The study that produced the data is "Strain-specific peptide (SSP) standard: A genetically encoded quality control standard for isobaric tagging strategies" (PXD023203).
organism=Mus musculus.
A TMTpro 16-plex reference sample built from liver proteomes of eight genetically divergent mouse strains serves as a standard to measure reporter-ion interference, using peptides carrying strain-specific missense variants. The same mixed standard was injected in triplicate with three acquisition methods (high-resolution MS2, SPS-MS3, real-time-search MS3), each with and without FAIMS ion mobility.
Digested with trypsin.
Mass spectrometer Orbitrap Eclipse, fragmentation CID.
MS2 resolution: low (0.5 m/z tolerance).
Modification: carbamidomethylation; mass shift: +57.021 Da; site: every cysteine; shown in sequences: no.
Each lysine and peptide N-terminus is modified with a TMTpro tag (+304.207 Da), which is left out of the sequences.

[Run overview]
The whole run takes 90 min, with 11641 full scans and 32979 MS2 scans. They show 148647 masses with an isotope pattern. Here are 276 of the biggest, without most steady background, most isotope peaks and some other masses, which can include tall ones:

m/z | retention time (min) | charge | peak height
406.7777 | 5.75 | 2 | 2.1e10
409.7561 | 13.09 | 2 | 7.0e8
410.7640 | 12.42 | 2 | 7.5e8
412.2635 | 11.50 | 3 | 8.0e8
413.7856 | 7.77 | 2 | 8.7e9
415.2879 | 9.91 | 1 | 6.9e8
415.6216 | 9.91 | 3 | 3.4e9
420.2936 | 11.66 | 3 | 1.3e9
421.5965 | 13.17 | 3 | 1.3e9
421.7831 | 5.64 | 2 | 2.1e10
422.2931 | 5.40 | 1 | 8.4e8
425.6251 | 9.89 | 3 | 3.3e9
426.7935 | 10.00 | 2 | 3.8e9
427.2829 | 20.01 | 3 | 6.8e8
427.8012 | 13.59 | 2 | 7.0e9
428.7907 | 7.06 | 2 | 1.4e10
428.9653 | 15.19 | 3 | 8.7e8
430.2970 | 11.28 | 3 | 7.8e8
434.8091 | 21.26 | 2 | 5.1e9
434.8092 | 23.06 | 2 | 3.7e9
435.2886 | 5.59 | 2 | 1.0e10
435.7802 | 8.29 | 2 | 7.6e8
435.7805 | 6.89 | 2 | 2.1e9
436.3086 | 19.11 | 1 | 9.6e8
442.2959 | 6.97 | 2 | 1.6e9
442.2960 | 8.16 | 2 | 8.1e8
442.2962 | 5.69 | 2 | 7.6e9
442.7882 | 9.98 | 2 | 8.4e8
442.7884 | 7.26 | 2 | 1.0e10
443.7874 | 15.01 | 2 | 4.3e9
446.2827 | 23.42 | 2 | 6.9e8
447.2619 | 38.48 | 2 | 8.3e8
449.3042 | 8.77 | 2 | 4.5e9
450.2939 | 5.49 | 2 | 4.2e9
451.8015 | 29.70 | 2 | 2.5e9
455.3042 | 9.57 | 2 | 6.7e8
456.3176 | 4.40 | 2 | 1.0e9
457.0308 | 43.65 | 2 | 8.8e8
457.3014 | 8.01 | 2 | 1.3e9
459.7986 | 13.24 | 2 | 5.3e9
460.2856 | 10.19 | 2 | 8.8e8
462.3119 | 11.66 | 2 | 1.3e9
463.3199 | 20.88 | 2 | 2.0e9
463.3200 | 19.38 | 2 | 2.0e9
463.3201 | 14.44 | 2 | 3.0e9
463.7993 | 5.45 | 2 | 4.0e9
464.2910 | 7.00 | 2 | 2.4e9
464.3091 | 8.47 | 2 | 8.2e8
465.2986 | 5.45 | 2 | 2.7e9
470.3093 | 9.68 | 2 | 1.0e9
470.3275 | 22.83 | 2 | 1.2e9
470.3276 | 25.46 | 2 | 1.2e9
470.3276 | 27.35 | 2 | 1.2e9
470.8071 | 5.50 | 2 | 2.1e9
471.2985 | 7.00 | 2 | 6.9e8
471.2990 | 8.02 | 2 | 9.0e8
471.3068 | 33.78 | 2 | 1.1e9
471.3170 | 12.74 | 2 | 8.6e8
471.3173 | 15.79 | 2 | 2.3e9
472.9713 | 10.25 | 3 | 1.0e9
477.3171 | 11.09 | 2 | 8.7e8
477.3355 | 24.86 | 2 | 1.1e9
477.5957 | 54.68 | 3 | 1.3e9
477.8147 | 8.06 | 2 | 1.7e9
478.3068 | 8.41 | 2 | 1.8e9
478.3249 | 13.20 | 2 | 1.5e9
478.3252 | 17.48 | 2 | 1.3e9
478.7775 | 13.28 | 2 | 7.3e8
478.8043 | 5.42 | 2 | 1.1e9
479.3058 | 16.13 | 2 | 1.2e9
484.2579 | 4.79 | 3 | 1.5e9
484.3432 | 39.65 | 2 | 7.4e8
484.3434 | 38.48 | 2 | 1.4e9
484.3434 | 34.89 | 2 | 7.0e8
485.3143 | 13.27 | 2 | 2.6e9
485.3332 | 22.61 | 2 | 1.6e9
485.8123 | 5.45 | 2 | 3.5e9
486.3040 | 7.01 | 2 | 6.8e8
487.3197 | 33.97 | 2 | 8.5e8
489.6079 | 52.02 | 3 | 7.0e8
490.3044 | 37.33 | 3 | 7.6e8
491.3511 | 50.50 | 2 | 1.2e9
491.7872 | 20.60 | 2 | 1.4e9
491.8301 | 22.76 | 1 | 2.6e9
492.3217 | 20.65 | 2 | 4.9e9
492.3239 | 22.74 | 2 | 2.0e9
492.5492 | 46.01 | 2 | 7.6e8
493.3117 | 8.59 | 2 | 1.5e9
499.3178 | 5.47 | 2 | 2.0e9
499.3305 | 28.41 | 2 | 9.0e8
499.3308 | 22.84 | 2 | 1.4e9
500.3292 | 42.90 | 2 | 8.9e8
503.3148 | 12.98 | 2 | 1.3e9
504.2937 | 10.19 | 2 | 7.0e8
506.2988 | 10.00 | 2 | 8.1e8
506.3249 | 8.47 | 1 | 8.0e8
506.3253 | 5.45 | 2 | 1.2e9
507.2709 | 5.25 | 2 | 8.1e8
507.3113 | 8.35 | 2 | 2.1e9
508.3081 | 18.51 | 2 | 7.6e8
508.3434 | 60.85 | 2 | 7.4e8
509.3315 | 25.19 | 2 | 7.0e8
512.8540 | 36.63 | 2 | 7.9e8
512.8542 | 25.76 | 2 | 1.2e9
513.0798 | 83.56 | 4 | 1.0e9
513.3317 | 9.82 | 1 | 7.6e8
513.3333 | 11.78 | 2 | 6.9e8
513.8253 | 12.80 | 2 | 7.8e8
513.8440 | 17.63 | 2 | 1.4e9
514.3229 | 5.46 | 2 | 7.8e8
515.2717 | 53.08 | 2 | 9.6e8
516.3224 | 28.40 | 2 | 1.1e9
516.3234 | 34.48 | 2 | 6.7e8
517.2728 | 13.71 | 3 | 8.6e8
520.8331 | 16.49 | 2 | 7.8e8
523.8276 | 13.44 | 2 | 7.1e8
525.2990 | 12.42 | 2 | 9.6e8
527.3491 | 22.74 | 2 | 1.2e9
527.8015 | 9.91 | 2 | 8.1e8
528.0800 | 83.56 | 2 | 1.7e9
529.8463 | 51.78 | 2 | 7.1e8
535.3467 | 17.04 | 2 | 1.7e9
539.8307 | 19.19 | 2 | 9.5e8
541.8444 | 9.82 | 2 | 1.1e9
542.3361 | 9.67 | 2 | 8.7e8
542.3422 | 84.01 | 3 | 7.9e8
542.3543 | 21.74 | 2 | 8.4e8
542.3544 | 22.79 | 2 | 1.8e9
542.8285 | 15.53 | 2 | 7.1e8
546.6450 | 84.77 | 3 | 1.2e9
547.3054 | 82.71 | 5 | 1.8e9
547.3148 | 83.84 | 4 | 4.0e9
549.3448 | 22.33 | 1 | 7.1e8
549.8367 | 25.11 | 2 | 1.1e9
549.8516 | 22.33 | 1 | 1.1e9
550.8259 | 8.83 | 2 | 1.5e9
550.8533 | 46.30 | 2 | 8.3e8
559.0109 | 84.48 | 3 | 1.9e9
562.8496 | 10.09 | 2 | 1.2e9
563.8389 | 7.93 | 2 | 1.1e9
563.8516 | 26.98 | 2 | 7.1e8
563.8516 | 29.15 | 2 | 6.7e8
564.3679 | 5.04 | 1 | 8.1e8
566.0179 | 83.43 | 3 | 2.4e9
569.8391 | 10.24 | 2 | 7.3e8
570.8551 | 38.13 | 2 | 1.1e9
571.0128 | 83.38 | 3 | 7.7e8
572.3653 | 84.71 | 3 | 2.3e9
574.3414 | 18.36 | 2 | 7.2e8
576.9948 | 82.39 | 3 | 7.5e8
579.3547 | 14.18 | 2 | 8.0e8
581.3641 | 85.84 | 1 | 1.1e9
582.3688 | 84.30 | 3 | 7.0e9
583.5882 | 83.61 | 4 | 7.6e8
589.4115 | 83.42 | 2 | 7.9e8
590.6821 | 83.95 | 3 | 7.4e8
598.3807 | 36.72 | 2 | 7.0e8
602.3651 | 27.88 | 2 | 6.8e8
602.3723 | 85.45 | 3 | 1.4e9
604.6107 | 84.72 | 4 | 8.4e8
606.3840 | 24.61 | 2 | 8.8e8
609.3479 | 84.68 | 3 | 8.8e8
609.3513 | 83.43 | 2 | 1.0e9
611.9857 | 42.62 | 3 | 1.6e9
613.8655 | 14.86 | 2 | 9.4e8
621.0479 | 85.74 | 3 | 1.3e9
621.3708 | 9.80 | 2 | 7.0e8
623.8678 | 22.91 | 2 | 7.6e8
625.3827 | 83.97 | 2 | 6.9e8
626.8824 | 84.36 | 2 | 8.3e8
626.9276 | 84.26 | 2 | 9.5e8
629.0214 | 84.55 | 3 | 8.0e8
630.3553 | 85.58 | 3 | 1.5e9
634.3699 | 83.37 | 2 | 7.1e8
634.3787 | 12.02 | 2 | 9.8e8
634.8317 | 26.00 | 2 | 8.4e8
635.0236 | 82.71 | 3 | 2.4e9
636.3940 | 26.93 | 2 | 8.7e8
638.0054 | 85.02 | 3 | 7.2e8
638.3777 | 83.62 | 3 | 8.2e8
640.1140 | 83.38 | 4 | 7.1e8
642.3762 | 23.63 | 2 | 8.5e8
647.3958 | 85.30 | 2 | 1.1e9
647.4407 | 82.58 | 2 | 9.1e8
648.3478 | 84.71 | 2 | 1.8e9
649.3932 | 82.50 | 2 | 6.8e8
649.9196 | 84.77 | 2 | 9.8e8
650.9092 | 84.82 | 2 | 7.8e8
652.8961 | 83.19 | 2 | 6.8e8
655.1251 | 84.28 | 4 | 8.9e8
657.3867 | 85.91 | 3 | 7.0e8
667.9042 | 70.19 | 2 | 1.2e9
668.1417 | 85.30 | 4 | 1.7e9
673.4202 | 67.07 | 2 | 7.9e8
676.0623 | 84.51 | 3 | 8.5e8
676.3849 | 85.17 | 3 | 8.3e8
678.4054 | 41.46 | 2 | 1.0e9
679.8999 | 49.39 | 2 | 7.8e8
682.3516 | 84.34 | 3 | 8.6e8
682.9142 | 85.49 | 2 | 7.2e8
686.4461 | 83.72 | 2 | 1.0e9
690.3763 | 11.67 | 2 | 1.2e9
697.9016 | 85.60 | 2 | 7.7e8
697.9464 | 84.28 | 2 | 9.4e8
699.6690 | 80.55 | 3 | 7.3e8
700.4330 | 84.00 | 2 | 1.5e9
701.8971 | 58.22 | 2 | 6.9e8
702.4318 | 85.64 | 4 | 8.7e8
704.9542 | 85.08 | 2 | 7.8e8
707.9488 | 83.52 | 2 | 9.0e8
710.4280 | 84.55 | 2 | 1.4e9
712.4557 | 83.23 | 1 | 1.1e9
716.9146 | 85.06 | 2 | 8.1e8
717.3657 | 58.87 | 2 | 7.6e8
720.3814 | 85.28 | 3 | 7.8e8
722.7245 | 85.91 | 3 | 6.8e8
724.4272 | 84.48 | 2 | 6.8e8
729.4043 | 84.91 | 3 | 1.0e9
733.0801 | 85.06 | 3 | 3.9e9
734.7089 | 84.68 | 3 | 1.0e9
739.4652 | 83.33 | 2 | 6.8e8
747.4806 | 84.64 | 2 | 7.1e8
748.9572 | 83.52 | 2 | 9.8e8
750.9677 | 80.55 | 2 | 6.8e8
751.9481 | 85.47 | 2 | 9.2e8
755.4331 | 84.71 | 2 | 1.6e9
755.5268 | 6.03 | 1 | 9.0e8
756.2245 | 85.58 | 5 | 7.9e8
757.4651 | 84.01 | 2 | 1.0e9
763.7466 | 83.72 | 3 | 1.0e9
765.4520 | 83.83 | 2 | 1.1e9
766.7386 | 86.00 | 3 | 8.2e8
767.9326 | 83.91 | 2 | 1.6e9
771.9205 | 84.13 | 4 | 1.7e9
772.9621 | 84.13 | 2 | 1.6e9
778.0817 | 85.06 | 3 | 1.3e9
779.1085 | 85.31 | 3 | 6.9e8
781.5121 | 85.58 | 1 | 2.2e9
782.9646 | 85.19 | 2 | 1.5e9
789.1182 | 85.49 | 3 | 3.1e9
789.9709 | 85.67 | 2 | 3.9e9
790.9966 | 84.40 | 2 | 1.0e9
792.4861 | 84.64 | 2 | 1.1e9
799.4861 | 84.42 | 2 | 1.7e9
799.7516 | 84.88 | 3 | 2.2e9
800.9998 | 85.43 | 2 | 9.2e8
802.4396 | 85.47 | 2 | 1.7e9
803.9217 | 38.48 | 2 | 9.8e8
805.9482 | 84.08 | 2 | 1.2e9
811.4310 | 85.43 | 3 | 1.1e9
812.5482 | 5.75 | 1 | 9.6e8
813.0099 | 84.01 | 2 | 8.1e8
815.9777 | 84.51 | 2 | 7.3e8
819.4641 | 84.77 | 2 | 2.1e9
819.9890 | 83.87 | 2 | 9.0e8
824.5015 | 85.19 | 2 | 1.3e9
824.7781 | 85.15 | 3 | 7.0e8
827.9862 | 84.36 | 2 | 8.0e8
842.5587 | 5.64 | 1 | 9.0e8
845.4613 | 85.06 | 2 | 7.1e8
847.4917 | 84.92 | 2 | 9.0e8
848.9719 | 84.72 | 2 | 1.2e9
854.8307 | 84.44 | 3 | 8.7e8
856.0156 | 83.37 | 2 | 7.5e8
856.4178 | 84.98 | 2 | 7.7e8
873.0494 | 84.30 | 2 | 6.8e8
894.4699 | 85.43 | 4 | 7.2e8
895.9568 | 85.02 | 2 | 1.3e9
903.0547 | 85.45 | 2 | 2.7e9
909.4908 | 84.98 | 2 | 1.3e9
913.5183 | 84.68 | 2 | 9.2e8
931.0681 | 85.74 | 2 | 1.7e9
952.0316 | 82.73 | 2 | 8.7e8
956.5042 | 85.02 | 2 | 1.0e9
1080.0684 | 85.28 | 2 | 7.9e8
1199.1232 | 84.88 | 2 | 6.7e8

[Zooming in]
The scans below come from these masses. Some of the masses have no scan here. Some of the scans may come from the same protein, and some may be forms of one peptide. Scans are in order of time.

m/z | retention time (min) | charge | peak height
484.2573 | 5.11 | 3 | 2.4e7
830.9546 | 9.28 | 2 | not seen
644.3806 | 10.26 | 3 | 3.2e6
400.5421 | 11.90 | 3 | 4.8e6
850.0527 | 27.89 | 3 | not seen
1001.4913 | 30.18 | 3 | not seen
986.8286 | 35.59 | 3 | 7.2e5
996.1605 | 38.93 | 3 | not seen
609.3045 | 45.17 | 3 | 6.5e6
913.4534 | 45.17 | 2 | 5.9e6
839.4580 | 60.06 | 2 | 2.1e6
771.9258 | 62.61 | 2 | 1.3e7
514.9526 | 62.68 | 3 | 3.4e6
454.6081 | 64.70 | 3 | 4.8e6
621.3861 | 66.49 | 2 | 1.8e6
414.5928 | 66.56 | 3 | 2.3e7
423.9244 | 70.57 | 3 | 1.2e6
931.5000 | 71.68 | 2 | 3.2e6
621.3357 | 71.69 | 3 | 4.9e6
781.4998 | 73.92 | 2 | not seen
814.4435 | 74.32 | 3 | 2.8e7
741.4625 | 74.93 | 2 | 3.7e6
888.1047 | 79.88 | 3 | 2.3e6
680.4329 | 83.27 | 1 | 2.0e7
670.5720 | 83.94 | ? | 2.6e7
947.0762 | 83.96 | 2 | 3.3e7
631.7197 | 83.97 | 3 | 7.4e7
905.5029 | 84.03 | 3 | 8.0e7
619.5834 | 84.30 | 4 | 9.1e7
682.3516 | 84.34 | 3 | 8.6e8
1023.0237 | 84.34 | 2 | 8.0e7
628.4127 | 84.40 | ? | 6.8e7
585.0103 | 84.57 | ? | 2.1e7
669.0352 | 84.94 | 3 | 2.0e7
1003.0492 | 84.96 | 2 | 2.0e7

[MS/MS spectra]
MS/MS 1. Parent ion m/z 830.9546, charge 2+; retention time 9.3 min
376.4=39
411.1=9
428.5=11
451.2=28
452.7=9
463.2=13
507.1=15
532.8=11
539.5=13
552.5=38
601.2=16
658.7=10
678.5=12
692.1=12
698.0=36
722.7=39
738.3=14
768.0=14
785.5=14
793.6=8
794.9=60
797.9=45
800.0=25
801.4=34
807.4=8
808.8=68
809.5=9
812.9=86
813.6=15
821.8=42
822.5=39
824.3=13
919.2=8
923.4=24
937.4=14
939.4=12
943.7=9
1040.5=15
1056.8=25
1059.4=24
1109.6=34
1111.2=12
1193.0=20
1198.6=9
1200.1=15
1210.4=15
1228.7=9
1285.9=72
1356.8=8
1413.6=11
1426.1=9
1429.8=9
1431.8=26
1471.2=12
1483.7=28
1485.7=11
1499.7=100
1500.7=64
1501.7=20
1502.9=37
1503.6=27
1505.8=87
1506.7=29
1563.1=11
Proposed peptide: ASGTTSNGETK
Match confidence: almost certain
Could also be: nothing close
Fragment matches:
y1 +K: 451.2
y2 +T: 552.5
y6: 939.4
y7 +T: 1040.5
y9 +GT: 1198.6
y10 +S: 1285.9
b1 +A: 376.4
b2 +S: 463.2
b5 +GTT: 722.7
b6 +S: 809.5
b7 +N: 923.4
b9 +GE: 1109.6
p-18^2: 821.8

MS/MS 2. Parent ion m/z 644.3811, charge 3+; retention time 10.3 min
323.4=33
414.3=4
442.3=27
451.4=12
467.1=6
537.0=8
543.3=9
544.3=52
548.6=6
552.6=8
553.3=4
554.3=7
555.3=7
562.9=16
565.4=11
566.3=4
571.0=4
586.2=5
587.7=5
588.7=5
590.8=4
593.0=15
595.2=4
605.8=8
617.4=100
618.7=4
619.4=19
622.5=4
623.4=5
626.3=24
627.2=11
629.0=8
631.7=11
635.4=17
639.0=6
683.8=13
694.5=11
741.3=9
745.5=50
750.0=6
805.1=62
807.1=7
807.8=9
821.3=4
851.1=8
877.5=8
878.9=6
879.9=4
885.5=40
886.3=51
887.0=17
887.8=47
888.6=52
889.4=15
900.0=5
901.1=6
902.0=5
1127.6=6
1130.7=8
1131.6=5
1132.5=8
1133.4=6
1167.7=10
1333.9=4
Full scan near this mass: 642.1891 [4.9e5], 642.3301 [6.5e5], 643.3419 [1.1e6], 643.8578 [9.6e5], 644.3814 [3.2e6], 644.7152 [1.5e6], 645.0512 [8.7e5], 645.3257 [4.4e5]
Proposed peptide: not identified

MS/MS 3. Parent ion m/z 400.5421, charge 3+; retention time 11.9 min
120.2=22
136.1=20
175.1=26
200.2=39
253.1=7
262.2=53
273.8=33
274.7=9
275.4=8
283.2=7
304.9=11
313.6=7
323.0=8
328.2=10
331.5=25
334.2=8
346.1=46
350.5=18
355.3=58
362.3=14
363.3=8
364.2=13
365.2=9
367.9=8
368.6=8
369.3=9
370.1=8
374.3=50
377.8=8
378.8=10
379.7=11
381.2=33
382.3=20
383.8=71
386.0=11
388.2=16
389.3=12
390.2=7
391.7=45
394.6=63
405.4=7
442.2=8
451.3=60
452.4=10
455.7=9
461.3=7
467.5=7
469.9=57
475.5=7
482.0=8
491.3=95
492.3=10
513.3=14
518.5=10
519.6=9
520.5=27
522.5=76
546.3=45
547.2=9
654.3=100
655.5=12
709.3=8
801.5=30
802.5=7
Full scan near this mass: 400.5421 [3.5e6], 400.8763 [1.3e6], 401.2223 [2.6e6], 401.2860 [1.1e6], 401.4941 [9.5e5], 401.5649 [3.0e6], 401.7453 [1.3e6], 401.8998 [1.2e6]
Proposed peptide: GEYFHSR
Match confidence: almost certain
Could also be: nothing close
Fragment matches:
y1 +R: 175.1
y2 +S: 262.2
y3^2 +H: 200.2
y4 +F: 546.3
y4^2: 273.8
y5 +Y: 709.3
y5^2: 355.3
b1 +G: 362.3
b2 +E: 491.3
b3 +Y: 654.3
b4 +F: 801.5
b5^2 +H: 469.9
b6^2 +S: 513.3
a1: 334.2
p-18^3: 394.6
immonium F: 120.2
immonium Y: 136.1
b2+i: 492.3
y4+i: 547.2
b3+i: 655.5
b4+i: 802.5

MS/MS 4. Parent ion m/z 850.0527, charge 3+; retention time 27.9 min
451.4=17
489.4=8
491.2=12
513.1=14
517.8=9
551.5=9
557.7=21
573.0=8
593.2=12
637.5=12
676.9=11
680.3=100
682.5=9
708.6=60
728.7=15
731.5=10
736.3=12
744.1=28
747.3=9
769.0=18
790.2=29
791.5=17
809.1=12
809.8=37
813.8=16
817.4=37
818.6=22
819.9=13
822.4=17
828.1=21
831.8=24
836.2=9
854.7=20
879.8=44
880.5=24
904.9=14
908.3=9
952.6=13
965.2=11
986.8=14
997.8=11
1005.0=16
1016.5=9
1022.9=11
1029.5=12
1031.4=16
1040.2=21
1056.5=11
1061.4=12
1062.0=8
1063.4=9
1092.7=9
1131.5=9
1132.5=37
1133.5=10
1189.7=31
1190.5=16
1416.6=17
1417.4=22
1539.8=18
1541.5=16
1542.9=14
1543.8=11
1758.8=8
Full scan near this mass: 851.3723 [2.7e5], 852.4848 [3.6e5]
Proposed peptide: GEP(+15.99)GEP(+15.99)GTAGPP(+15.99)GPSVGDEDSMR
Match confidence: less likely
Could also be: nothing close
Fragment matches:
y5: 637.5
y7 +GD: 809.1
y8 +V: 908.3
y10 +PS: 1092.7
y13^2 +PP(+15.99)G: 680.3
y14 +G: 1416.6
y14^2: 708.6
y18: 1758.8
y18^2: 879.8
y21^2 +P(+15.99)GE: 1029.5
b5: 790.2
b8 +P(+15.99)GT: 1061.4
b9 +A: 1132.5
b10 +G: 1189.7
b2 or y4-17: 491.2
b9+i: 1133.5

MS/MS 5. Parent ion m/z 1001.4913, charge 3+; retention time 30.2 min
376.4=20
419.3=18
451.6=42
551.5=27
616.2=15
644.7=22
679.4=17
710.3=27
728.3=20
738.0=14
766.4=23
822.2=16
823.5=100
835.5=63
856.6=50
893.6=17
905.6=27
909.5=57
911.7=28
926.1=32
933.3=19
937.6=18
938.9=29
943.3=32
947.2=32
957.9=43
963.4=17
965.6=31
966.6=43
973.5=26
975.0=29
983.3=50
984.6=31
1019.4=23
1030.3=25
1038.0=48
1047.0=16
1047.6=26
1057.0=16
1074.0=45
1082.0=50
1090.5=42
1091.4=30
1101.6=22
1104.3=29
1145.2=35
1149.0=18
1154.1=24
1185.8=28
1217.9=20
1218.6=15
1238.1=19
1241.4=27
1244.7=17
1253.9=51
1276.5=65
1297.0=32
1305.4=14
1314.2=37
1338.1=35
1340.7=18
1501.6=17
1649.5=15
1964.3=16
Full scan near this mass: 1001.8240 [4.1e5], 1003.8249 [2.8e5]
Proposed peptide: APNTPASGANGDGSM(+15.99)SQTQSGST(+27.99)VK
Match confidence: less likely
Could also be: APNTPASGANGDGSM(+15.99)SQTQSGS(+27.99)TVK, less likely
The fragments leave the site open.
Fragment matches for the first candidate:
y1 +K: 451.6
y4 +ST(+27.99)V: 766.4
y5 +G: 823.5
y15^2: 909.5
y16^2 +N: 966.6
y18^2 +GA: 1030.3
y19^2 +S: 1074.0
y24^2: 1314.2
b1 +A: 376.4
b6: 856.6
b10: 1185.8
b18^2: 983.3
b19^2 +Q: 1047.0
b20^2 +S: 1090.5
b24^2: 1276.5
y6-17: 893.6
y24-18^2: 1305.4
b19-18^2: 1038.0
y3 or b12^2: 679.4
b14 or y11: 1501.6

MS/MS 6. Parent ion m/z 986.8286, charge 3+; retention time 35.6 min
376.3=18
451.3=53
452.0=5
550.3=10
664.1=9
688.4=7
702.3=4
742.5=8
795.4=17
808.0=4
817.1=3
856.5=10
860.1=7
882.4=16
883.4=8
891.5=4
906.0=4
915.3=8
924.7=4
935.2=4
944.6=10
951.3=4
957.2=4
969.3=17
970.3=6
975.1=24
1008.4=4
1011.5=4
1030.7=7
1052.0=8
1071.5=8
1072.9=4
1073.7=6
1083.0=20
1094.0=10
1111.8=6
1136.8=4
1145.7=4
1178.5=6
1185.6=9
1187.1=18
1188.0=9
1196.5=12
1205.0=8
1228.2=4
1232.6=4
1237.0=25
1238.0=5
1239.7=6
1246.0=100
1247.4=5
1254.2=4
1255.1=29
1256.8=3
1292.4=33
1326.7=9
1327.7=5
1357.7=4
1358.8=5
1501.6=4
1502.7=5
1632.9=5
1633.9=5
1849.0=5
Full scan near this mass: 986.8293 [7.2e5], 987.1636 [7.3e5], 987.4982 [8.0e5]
Proposed peptide: APNTPASGANGDGSMSQTQSGSTVK
Match confidence: almost certain
Could also be: nothing close
Fragment matches:
y1 +K: 451.3
y2 +V: 550.3
y5 +GST: 795.4
y6 +S: 882.4
y9 +QTQ: 1239.7
y10 +S: 1326.7
y10^2: 664.1
y16^2: 944.6
y18^2 +GA: 1008.4
y19^2 +S: 1052.0
y24^2: 1292.4
b1 +A: 376.3
b4 +PNT: 688.4
b6 +PA: 856.5
b9 +SGA: 1071.5
b10 +N: 1185.6
b12 +GD: 1357.7
b14 +GS: 1501.6
b15^2 +M: 817.1
b18^2 +SQT: 975.1
b20^2 +QS: 1083.0
b23^2 +GST: 1205.0
b24^2 +V: 1255.1
b14-18^2: 742.5
b15-18^2: 808.0
b22-18^2: 1145.7
b24-18^2: 1246.0
b23-18^2 or b23-17^2: 1196.5
y6+i: 883.4
y10+i: 1327.7

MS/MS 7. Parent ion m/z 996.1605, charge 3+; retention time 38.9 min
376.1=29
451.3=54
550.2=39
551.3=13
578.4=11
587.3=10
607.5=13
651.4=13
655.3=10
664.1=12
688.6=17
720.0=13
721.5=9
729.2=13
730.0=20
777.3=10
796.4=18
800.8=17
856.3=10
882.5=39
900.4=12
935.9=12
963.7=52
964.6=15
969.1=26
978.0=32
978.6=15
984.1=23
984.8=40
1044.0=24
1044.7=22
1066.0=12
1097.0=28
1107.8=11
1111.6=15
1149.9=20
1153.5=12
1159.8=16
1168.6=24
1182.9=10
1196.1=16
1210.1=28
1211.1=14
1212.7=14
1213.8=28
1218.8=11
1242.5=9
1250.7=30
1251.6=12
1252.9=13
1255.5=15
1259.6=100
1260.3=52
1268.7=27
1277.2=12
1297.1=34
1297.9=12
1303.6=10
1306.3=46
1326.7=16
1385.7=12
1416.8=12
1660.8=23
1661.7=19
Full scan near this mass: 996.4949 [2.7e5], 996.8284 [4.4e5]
Compared with scan 6, this peptide measures about 28.00 Da heavier. Shared peaks include scan 6's b1, b6, y1, y2, y6, y10 and y10^2. Shifted by that mass, divided by the ion's charge: that scan's b12 to 1385.7, b20^2 to 1097.0, b24^2 to 1268.7, y19^2 to 1066.0, y24^2 to 1306.3.
Proposed peptide: APNTPAS(+27.99)GANGDGSMSQTQSGSTVK
Match confidence: more likely than not
Could also be: APNTPASGANGDGS(+27.99)MSQTQSGSTVK, less likely
The fragments leave the site open.
Fragment matches for the first candidate:
y1 +K: 451.3
y2 +V: 550.2
y3 +T: 651.4
y6 +SGS: 882.5
y8 +TQ: 1111.6
y10 +SQ: 1326.7
y10^2: 664.1
y19^2: 1066.0
y21^2 +PA: 1149.9
y24^2 +PNT: 1306.3
b1 +A: 376.1
b3 +PN: 587.3
b6 +TPA: 856.3
b12: 1385.7
b15 +GSM: 1660.8
b20^2: 1097.0
b22^2 +GS: 1168.6
b24^2 +TV: 1268.7
y24-18^2: 1297.1
b19-18^2: 1044.0
b23-18^2: 1210.1
b24-18^2: 1259.6
y2+i: 551.3
b15+i: 1661.7

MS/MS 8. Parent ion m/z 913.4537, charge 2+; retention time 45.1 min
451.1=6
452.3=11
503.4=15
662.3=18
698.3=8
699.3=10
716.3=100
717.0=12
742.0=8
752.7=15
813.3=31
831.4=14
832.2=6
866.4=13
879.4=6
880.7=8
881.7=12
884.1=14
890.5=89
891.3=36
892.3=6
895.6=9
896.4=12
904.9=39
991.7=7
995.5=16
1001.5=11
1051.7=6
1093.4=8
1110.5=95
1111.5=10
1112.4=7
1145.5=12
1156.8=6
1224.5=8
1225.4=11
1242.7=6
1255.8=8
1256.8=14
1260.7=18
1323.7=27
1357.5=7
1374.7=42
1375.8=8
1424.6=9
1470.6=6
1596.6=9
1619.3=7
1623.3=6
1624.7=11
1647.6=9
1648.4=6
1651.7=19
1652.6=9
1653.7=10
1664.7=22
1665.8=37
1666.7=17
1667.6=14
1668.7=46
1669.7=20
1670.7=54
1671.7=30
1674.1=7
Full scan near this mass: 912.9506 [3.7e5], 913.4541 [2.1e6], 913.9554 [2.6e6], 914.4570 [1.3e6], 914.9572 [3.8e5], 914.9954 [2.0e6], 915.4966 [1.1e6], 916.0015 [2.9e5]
Proposed peptide: FNS(+27.99)ANEDNVTQVR
Match confidence: highly likely
Could also be: nothing close
Fragment matches:
y4: 503.4
y6 +NV: 716.3
y7 +D: 831.4
y10 +ANE: 1145.5
y11 +S(+27.99): 1260.7
y12 +N: 1374.7
b1 +F: 452.3
b4 +NS(+27.99)A: 752.7
b5 +N: 866.4
b6 +E: 995.5
b7 +D: 1110.5
b8 +N: 1224.5
b9 +V: 1323.7
b10 +T: 1424.6
b12 +QV: 1651.7
y6-18: 698.3
y11-18: 1242.7
y12-17: 1357.5
b7-17: 1093.4
y7+i: 832.2
b7+i: 1111.5
y12+i: 1375.8
b12+i: 1652.6

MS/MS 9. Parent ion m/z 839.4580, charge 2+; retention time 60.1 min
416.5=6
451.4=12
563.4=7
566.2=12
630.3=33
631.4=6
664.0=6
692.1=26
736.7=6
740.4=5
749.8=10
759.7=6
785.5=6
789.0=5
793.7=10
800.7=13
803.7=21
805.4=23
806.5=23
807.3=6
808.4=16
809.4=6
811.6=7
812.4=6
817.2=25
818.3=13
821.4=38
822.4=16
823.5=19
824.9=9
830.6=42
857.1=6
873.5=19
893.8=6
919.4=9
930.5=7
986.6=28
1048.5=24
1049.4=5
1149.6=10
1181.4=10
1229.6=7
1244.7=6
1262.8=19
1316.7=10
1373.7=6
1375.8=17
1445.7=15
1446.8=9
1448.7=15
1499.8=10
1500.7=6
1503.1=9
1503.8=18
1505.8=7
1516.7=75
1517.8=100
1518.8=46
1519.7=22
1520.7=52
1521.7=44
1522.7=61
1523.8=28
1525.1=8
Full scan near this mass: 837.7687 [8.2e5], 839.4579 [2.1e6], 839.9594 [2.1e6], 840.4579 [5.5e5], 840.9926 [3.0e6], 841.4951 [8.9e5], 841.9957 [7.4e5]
Proposed peptide: GSNELNETLLQR
Match confidence: almost certain
Could also be: nothing close
Fragment matches:
y3 +LQR: 416.5
y5 +TL: 630.3
y7 +NE: 873.5
y8 +L: 986.6
y10 +NE: 1229.6
y11 +S: 1316.7
b3 +GSN: 563.4
b4 +E: 692.1
b5 +L: 805.4
b6 +N: 919.4
b7 +E: 1048.5
b8 +T: 1149.6
b9 +L: 1262.8
b10 +L: 1375.8
b11 +Q: 1503.8
b9-18: 1244.7
p-18^2: 830.6
y5+i: 631.4
b7+i: 1049.4

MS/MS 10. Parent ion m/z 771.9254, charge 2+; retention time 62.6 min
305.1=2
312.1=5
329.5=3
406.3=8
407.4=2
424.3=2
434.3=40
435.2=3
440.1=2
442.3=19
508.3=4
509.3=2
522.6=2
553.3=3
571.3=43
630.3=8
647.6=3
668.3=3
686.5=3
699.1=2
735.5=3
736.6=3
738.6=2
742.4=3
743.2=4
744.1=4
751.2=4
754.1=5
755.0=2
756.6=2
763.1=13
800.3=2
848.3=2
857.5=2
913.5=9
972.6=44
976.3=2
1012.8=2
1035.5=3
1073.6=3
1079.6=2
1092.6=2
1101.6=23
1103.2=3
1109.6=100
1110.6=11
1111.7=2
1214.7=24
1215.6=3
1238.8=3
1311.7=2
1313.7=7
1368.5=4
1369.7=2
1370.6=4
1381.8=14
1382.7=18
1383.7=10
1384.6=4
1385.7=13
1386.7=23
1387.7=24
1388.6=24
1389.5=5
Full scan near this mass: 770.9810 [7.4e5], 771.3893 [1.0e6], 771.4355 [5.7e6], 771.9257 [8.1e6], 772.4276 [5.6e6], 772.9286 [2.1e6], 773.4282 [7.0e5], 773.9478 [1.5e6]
Proposed peptide: EPVLNDELPGR
Match confidence: almost certain
Could also be: nothing close
Fragment matches:
y4: 442.3
y5 +E: 571.3
y6 +D: 686.5
y8 +LN: 913.5
y10 +PV: 1109.6
b1 +E: 434.3
b3 +PV: 630.3
b5 +LN: 857.5
b6 +D: 972.6
b7 +E: 1101.6
b8 +L: 1214.7
b9 +P: 1311.7
y3-17: 312.1
y4-18: 424.3
y5-18: 553.3
y6-18: 668.3
y10-17: 1092.6
a1: 406.3
a7: 1073.6
p-18^2: 763.1
b1+i: 435.2
y10+i: 1110.6
b8+i: 1215.6

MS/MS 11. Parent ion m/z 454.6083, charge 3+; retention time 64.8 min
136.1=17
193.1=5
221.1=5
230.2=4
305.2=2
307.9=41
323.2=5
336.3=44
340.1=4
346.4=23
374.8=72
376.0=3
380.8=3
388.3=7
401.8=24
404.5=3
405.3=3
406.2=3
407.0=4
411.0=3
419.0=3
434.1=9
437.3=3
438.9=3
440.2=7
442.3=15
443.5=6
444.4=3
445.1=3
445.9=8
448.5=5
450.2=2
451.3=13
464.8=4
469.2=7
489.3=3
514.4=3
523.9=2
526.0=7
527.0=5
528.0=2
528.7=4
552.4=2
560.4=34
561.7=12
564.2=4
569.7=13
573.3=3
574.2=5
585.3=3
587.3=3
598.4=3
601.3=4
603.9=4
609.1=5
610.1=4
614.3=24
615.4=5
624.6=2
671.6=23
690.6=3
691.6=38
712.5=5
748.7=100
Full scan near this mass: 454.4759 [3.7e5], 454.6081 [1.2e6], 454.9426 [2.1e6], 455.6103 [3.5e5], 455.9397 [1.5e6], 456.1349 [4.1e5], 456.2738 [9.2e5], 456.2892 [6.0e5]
Proposed peptide: ALAMGYK
Match confidence: almost certain
Could also be: nothing close
Fragment matches:
y1 +K: 451.3
y2 +Y: 614.3
y2^2: 307.9
y3 +G: 671.6
y3^2: 336.3
y4^2 +M: 401.8
b2 +AL: 489.3
b3 +A: 560.4
b4 +M: 691.6
b4^2: 346.4
b5 +G: 748.7
b5^2: 374.8
immonium Y: 136.1
y2+i: 615.4

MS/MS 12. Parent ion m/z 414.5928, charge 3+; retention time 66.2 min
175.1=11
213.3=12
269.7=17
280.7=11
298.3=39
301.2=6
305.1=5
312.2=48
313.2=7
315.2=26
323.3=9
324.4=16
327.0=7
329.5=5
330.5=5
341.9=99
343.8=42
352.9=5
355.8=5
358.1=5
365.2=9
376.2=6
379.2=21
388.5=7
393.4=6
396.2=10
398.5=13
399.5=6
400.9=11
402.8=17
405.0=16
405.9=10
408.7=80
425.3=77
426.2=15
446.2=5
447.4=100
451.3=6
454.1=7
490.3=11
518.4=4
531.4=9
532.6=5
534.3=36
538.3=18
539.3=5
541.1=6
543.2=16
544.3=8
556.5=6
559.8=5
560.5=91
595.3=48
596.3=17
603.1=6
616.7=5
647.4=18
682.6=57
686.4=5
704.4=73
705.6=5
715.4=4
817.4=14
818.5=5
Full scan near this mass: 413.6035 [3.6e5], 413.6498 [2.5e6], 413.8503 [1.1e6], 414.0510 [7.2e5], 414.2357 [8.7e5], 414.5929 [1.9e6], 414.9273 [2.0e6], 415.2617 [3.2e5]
Proposed peptide: AALSGLLHR
Match confidence: almost certain
Could also be: nothing close
Fragment matches:
y1 +R: 175.1
y2 +H: 312.2
y3 +L: 425.3
y3^2: 213.3
y4 +L: 538.3
y4^2: 269.7
y5 +G: 595.3
y5^2: 298.3
y6 +S: 682.6
y6^2: 341.9
y7^2 +L: 398.5
b1 +A: 376.2
b2 +A: 447.4
b3 +L: 560.5
b4 +S: 647.4
b4^2: 324.4
b5 +G: 704.4
b5^2: 352.9
b6 +L: 817.4
b8^2 +LH: 534.3
b4-18^2: 315.2
b5-18: 686.4
b5-18^2: 343.8
p-18^3: 408.7
y3+i: 426.2
y4+i: 539.3
y5+i: 596.3
b5+i: 705.6
b6+i: 818.5

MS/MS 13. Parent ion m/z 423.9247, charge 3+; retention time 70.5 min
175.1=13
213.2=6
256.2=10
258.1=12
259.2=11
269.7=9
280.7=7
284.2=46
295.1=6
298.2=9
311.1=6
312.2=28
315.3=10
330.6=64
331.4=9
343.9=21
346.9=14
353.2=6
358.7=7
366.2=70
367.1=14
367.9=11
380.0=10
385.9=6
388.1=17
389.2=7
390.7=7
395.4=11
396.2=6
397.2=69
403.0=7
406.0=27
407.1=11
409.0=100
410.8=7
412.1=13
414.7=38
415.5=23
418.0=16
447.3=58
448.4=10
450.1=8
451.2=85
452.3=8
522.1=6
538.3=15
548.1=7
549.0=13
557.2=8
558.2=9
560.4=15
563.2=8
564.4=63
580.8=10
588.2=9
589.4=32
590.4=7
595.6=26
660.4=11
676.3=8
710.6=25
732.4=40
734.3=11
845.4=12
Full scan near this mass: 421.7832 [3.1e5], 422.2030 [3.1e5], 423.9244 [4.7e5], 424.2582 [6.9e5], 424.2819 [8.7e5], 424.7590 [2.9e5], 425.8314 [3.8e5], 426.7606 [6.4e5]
Compared with scan 12, the neutral mass is about 28.00 Da heavier. Recurring here: that scan's b2, b3, y1, y2, y3^2, y4, y4^2 and y5^2. Moved by the same mass, divided by the ion's charge: scan 12's b5 to 732.4, b6 to 845.4, y7^2 to 412.1.
Proposed peptide: AALS(+27.99)GLLHR
Match confidence: highly likely
Could also be: nothing close
Fragment matches:
y1 +R: 175.1
y2 +H: 312.2
y3^2 +L: 213.2
y4 +L: 538.3
y4^2: 269.7
y5^2 +G: 298.2
y7^2 +LS(+27.99): 412.1
b2 +AA: 447.3
b3 +L: 560.4
b5 +S(+27.99)G: 732.4
b6 +L: 845.4
y2-17: 295.1
p-18^3: 418.0
b2+i: 448.4

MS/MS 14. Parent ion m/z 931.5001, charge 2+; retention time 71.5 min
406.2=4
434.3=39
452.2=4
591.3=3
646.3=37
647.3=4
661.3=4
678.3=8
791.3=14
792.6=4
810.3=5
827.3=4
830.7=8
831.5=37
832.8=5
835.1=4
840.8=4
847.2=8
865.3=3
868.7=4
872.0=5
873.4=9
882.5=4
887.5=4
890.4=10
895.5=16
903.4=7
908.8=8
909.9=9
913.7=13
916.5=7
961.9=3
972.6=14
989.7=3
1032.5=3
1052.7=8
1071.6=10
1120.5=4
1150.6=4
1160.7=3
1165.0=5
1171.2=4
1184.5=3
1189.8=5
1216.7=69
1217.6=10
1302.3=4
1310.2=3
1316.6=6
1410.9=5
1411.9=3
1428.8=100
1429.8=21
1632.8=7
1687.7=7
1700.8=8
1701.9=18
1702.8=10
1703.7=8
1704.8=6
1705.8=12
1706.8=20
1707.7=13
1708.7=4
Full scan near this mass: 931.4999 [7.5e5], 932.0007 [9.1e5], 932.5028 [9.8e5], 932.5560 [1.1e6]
Proposed peptide: EPDGGLVVLSGGGTSGR
Match confidence: almost certain
Could also be: nothing close
Fragment matches:
y7: 591.3
y8 +S: 678.3
y9 +L: 791.3
y10 +V: 890.4
y11 +V: 989.7
y14 +GGL: 1216.7
y16 +PD: 1428.8
b1 +E: 434.3
b3 +PD: 646.3
b6 +GGL: 873.4
b7 +V: 972.6
b8 +V: 1071.6
b9 +L: 1184.5
y8-17: 661.3
y16-18: 1410.9
a1: 406.2
b3+i: 647.3
y14+i: 1217.6
y16-18+i: 1411.9
y16+i: 1429.8

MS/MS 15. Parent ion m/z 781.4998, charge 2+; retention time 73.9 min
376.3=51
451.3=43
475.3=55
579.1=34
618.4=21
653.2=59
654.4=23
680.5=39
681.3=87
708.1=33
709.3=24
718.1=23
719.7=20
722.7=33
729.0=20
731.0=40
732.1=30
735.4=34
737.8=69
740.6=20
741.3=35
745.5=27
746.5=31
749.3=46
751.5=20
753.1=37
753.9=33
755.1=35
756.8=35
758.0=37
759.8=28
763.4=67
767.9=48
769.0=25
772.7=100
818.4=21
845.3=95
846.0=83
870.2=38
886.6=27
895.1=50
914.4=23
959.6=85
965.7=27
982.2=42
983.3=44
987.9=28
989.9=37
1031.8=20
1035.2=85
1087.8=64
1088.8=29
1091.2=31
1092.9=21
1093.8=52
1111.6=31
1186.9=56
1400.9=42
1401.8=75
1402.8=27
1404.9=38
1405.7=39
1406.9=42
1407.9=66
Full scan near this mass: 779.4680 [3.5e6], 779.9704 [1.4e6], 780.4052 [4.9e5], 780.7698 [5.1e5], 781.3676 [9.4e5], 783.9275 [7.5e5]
Proposed peptide: AVGPAAVIQK
Match confidence: highly likely
Could also be: nothing close
Fragment matches:
y1 +K: 451.3
y8: 1087.8
y9 +V: 1186.9
b1 +A: 376.3
b2 +V: 475.3
b9: 1111.6
b8-18: 965.7
p-18^2: 772.7
y8+i: 1088.8

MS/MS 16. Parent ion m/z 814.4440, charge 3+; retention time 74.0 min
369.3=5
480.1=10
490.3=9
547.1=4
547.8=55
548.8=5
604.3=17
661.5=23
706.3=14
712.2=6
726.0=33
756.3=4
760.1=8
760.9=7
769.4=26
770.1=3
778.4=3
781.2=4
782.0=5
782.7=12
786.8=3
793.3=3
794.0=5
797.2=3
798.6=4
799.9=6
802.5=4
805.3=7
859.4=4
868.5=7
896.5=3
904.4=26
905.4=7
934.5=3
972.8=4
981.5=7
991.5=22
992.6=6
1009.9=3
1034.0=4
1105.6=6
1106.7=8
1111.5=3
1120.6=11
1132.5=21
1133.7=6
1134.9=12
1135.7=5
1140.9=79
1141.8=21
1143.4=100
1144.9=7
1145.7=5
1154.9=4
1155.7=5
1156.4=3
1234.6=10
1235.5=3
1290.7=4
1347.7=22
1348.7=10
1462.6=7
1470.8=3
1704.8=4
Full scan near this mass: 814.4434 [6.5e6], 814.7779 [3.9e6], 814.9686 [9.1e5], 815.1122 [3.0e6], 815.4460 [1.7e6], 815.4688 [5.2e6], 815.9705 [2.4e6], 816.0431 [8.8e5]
Proposed peptide: KLEDINESPTPEGFTR
Match confidence: almost certain
Could also be: nothing close
Fragment matches:
y4: 480.1
y6 +PE: 706.3
y8 +PT: 904.4
y9 +S: 991.5
y10 +E: 1120.6
y11 +N: 1234.6
y12 +I: 1347.7
y13 +D: 1462.6
y15 +LE: 1704.8
b1^2 +K: 369.3
b3^2 +LE: 490.3
b4^2 +D: 547.8
b5^2 +I: 604.3
b6^2 +N: 661.5
b7^2 +E: 726.0
b8^2 +S: 769.4
b10^2 +PT: 868.5
b12^2 +PE: 981.5
y8+i: 905.4
y9+i: 992.6
y11+i: 1235.5
y12+i: 1348.7

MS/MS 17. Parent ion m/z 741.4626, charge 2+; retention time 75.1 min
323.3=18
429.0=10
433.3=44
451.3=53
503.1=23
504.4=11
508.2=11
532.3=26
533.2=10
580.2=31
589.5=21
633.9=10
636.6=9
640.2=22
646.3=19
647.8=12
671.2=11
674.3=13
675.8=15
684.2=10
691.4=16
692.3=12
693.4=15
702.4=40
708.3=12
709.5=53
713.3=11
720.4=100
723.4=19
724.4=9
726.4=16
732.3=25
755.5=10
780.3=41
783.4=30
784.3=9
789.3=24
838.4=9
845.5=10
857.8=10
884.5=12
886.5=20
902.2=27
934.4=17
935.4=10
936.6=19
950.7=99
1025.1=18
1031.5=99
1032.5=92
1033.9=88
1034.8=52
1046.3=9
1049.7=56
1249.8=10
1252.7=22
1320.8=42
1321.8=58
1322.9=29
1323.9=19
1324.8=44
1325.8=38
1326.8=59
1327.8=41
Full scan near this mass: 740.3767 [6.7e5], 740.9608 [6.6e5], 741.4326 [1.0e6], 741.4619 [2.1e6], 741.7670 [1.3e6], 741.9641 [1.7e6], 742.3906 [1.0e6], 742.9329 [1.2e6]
Proposed peptide: QVGISLEK
Match confidence: almost certain
Could also be: nothing close
Fragment matches:
y1 +K: 451.3
y2 +E: 580.2
y3 +L: 693.4
y4 +S: 780.3
y6 +GI: 950.7
y7 +V: 1049.7
b1 +Q: 433.3
b2 +V: 532.3
b3 +G: 589.5
b4 +I: 702.4
b5 +S: 789.3
b7 +LE: 1031.5
b6-18: 884.5
a2: 504.4
p-18^2: 732.3
b2+i: 533.2

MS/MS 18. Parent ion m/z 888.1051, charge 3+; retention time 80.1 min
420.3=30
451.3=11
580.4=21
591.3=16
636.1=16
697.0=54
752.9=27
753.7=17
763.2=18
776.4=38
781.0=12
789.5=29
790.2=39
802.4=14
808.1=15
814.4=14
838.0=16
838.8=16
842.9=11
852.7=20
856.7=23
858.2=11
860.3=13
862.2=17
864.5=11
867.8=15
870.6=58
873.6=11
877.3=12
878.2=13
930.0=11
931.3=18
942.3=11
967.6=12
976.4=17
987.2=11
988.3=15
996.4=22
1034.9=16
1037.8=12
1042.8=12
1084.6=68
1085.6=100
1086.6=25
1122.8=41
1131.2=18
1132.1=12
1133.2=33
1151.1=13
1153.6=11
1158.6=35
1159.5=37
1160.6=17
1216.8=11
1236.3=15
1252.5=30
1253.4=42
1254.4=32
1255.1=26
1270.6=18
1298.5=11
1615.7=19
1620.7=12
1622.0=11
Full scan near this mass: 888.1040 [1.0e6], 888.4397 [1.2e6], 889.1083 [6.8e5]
Proposed peptide: N(+0.98)GNPNGEGLPHWPEYDEK
Match confidence: more likely than not
Could also be: NGN(+0.98)PNGEGLPHWPEYDEK, less likely; NGNPN(+0.98)GEGLPHWPEYDEK, less likely
The fragments leave the site open.
Fragment matches for the first candidate:
y1 +K: 451.3
y2 +E: 580.4
y6: 1084.6
y7 +W: 1270.6
y9^2 +PH: 752.9
y11^2 +GL: 838.0
y13^2 +GE: 931.3
y14^2 +N: 988.3
b1 +N(+0.98): 420.3
b3 +GN: 591.3
b5 +PN: 802.4
b9: 1158.6
b11^2 +PH: 697.0
b12^2 +W: 790.2
b12-18^2: 781.0

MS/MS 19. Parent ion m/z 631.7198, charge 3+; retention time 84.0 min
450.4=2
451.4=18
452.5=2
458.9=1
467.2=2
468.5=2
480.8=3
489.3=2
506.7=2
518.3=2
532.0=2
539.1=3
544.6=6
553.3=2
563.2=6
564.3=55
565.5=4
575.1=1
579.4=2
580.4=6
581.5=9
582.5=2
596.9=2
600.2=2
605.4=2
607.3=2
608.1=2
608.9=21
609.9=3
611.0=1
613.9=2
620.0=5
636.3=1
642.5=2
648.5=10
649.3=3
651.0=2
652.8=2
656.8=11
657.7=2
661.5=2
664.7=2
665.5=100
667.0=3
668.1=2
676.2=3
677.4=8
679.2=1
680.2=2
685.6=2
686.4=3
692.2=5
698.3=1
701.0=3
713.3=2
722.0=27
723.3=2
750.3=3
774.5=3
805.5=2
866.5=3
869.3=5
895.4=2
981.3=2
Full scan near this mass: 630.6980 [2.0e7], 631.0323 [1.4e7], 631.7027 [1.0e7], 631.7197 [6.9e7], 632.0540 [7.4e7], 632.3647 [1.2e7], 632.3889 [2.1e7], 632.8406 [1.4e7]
Proposed peptide: YLPGPQQQIIK
Match confidence: almost certain
Could also be: nothing close
Fragment matches:
y1 +K: 451.4
y2 +I: 564.3
y3 +I: 677.4
b2 +YL: 581.5
b9^2: 665.5
b10^2 +I: 722.0
a2: 553.3
y1+i: 452.5
y2+i: 565.5
b2+i: 582.5

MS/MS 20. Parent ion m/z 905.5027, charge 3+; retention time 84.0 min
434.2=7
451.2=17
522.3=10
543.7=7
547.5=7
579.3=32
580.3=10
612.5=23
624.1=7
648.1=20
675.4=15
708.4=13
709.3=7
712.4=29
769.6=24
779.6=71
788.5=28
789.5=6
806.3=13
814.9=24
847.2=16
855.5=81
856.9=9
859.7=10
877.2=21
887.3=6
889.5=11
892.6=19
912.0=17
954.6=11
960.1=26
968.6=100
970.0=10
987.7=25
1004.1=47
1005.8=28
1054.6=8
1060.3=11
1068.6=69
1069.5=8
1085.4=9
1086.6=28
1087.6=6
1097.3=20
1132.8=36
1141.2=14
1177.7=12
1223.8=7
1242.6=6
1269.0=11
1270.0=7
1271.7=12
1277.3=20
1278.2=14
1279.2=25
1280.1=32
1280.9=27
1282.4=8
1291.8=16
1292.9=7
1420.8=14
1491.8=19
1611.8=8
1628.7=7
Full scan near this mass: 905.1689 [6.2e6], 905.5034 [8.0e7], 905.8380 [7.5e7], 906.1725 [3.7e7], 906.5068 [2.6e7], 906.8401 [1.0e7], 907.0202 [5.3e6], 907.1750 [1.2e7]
Proposed peptide: EIGAIAQVHAENGDLIAEGAK
Match confidence: almost certain
Could also be: nothing close
Fragment matches:
y1 +K: 451.2
y2 +A: 522.3
y3 +G: 579.3
y4 +E: 708.4
y5 +A: 779.6
y6 +I: 892.6
y7 +L: 1005.8
y9 +GD: 1177.7
y10 +N: 1291.8
y11 +E: 1420.8
y12 +A: 1491.8
y13 +H: 1628.7
y13^2: 814.9
y20^2: 1141.2
b1 +E: 434.2
b2 +I: 547.5
b4 +GA: 675.4
b5 +I: 788.5
b6 +A: 859.7
b7 +Q: 987.7
b8 +V: 1086.6
b9 +H: 1223.8
b9^2: 612.5
b10^2 +A: 648.1
b11^2 +E: 712.4
b12^2 +N: 769.6
b14^2 +GD: 855.5
b15^2 +L: 912.0
b16^2 +I: 968.6
b17^2 +A: 1004.1
b18^2 +E: 1068.6
b19^2 +G: 1097.3
b20^2 +A: 1132.8
y13-17: 1611.8
y3+i: 580.3
y4+i: 709.3
b5+i: 789.5
b8+i: 1087.6
y10+i: 1292.9

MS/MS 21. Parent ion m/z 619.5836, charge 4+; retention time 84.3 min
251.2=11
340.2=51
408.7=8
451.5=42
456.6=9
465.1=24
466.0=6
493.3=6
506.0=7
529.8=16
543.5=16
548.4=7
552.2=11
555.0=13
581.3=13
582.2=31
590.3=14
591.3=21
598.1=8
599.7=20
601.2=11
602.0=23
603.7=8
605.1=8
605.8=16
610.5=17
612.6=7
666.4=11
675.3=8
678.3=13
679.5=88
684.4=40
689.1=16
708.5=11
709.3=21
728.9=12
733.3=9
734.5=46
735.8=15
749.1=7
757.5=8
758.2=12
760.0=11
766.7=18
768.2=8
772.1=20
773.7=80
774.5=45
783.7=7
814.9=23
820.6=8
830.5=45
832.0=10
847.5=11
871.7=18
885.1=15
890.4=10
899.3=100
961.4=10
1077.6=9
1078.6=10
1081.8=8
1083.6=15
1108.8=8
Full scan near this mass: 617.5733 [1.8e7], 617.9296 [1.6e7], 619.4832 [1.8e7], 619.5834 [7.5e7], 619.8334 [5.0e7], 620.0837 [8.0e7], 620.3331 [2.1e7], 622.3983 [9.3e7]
Proposed peptide: MGLQINFHGDELHPMK
Match confidence: almost certain
Could also be: nothing close
Fragment matches:
y1 +K: 451.5
y2 +M: 582.2
y3 +P: 679.5
y3^2: 340.2
y9^2: 684.4
y10^2 +F: 758.2
y10^3: 506.0
y11^2 +N: 814.9
y12^2 +I: 871.7
b2 +MG: 493.3
b4 +LQ: 734.5
b5 +I: 847.5
b6 +N: 961.4
b7 +F: 1108.8
b10^2 +HGD: 709.3
b11^2 +E: 773.7
b12^2 +L: 830.5
b13^2 +H: 899.3
y10-18^2: 749.1

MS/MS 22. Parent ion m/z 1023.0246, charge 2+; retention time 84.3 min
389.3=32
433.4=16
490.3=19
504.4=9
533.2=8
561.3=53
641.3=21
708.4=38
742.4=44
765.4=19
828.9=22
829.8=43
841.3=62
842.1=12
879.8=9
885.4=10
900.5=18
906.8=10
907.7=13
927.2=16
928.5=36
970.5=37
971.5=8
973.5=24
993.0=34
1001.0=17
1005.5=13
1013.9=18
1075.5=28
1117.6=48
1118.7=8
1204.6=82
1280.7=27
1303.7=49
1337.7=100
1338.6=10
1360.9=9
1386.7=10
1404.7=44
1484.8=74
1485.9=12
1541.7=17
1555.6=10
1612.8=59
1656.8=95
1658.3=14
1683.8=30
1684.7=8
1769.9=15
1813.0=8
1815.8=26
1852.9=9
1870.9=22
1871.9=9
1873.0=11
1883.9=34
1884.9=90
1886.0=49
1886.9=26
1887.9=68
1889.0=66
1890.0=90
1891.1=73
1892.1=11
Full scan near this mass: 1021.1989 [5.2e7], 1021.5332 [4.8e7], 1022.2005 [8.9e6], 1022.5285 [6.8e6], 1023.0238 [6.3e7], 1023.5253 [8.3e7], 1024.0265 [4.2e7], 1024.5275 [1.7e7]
Proposed peptide: GAGAFGYFEVTHDITR
Match confidence: almost certain
Could also be: nothing close
Fragment matches:
y3 +ITR: 389.3
y4 +D: 504.4
y5 +H: 641.3
y6 +T: 742.4
y7 +V: 841.3
y8 +E: 970.5
y9 +F: 1117.6
y10 +Y: 1280.7
y11 +G: 1337.7
y12 +F: 1484.8
y14 +GA: 1612.8
y15 +A: 1683.8
b2 +GA: 433.4
b3 +G: 490.3
b4 +A: 561.3
b5 +F: 708.4
b6 +G: 765.4
b7 +Y: 928.5
b8 +F: 1075.5
b9 +E: 1204.6
b10 +V: 1303.7
b11 +T: 1404.7
b12 +H: 1541.7
b13 +D: 1656.8
b13^2: 828.9
b14 +I: 1769.9
b15 +T: 1870.9
b11-18: 1386.7
b15-18: 1852.9
a4: 533.2
a7: 900.5
p-18^2: 1013.9
y7+i: 842.1
y8+i: 971.5
y9+i: 1118.7
y11+i: 1338.6
y12+i: 1485.9
y15+i: 1684.7
b15+i: 1871.9

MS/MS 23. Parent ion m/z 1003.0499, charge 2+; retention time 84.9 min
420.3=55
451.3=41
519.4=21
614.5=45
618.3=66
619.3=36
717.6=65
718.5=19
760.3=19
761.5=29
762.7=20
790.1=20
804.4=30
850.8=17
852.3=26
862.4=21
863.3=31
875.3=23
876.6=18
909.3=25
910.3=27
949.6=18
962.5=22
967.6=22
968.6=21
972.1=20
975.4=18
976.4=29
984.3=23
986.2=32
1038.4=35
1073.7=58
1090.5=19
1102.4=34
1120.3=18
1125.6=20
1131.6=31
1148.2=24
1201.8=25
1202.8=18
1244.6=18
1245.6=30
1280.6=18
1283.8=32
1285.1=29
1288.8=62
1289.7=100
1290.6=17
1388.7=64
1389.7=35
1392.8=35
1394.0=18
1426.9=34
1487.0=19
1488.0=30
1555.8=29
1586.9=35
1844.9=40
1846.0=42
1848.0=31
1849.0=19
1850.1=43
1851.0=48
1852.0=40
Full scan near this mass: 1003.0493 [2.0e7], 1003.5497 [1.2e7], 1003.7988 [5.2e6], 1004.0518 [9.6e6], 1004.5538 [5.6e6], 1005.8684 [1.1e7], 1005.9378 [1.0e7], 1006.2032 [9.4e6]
Proposed peptide: DVVVSYYNFYK
Match confidence: almost certain
Could also be: nothing close
Fragment matches:
y1 +K: 451.3
y2 +Y: 614.5
y3 +F: 761.5
y4 +N: 875.3
y5 +Y: 1038.4
y6 +Y: 1201.8
y7 +S: 1288.8
y9 +VV: 1487.0
b1 +D: 420.3
b2 +V: 519.4
b3 +V: 618.3
b4 +V: 717.6
b5 +S: 804.4
b6 +Y: 967.6
b8 +YN: 1244.6
b6-18: 949.6
b4+i: 718.5
y6+i: 1202.8

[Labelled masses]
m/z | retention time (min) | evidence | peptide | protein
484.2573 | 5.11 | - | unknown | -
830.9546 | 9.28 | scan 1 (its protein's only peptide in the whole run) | ASGTTSNGETK | Slc6a13 (rests on one peptide)
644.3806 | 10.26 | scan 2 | unknown | -
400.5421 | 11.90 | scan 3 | GEYFHSR | Fmo1
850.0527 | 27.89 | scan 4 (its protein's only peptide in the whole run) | GEP(+15.99)GEP(+15.99)GTAGPP(+15.99)GPSVGDEDSMR (only a guess) | Col4a2, if the peptide is right (rests on one peptide)
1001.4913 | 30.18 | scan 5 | APNTPASGANGDGSM(+15.99)SQTQSGST(+27.99)VK (only a guess) | Protease 1 (P15636) of Achromobacter lyticus, a contaminant, if the peptide is right
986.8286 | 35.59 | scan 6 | APNTPASGANGDGSMSQTQSGSTVK | Protease 1 (P15636) of Achromobacter lyticus, a contaminant
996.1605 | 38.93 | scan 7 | APNTPAS(+27.99)GANGDGSMSQTQSGSTVK (uncertain) | Protease 1 (P15636) of Achromobacter lyticus, a contaminant, if the peptide is right
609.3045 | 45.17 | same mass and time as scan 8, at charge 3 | FNS(+27.99)ANEDNVTQVR | Cat
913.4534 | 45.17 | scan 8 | FNS(+27.99)ANEDNVTQVR | Cat
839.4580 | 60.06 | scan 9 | GSNELNETLLQR | Ddc
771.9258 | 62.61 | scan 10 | EPVLNDELPGR | Fmo1
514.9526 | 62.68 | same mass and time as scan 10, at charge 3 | EPVLNDELPGR | Fmo1
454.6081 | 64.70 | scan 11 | ALAMGYK | Hadhb
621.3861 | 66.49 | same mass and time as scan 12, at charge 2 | AALSGLLHR | Hadhb
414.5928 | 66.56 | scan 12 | AALSGLLHR | Hadhb
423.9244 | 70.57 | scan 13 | AALS(+27.99)GLLHR | Hadhb
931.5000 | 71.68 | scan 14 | EPDGGLVVLSGGGTSGR | Gckr
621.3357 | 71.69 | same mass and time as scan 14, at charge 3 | EPDGGLVVLSGGGTSGR | Gckr
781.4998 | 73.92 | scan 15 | AVGPAAVIQK | Amdhd1
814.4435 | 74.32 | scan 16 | KLEDINESPTPEGFTR | Cyp2a12
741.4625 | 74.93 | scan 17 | QVGISLEK | Gckr
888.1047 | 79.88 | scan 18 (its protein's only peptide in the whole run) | N(+0.98)GNPNGEGLPHWPEYDEK (site uncertain) | Ces1b (rests on one peptide)
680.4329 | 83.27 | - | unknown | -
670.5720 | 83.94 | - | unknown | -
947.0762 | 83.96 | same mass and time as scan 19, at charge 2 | YLPGPQQQIIK | Cyp2a12
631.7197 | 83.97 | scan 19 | YLPGPQQQIIK | Cyp2a12
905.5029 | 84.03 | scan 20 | EIGAIAQVHAENGDLIAEGAK | Dpys
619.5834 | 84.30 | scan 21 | MGLQINFHGDELHPMK | Amdhd1
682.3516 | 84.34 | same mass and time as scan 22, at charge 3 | GAGAFGYFEVTHDITR | Cat
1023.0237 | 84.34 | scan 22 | GAGAFGYFEVTHDITR | Cat
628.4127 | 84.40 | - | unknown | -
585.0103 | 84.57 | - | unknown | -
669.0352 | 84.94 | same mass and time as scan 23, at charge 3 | DVVVSYYNFYK | Sult1a1
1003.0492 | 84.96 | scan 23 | DVVVSYYNFYK | Sult1a1

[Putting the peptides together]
- Scans 3 and 10: 2 peptides of Flavin-containing monooxygenase 1 (Fmo1, P50285). These scans cover residues 168-174 and 281-291 of its 532 residues.
- Scans 8 and 22: 2 peptides of Catalase (Cat, P24270). These scans cover residues 78-93 and 432-444 of its 527 residues.
- Scans 11, 12 and 13: 2 peptides of Trifunctional enzyme subunit beta, mitochondrial (Hadhb, Q99JY0). These scans cover residues 83-91 and 327-333 of its 475 residues.
- Scans 14 and 17: 2 peptides of Glucokinase regulatory protein (Gckr, Q91X44). These scans cover residues 96-112 and 319-326 of its 623 residues.
- Scans 15 and 21: 2 peptides of Probable imidazolonepropionase (Amdhd1, Q9DBA8). These scans cover residues 52-61 and 253-268 of its 426 residues.
- Scans 16 and 19: 2 peptides of Cytochrome P450 2A12 (Cyp2a12, P56593). These scans cover residues 228-238 and 465-480 of its 492 residues.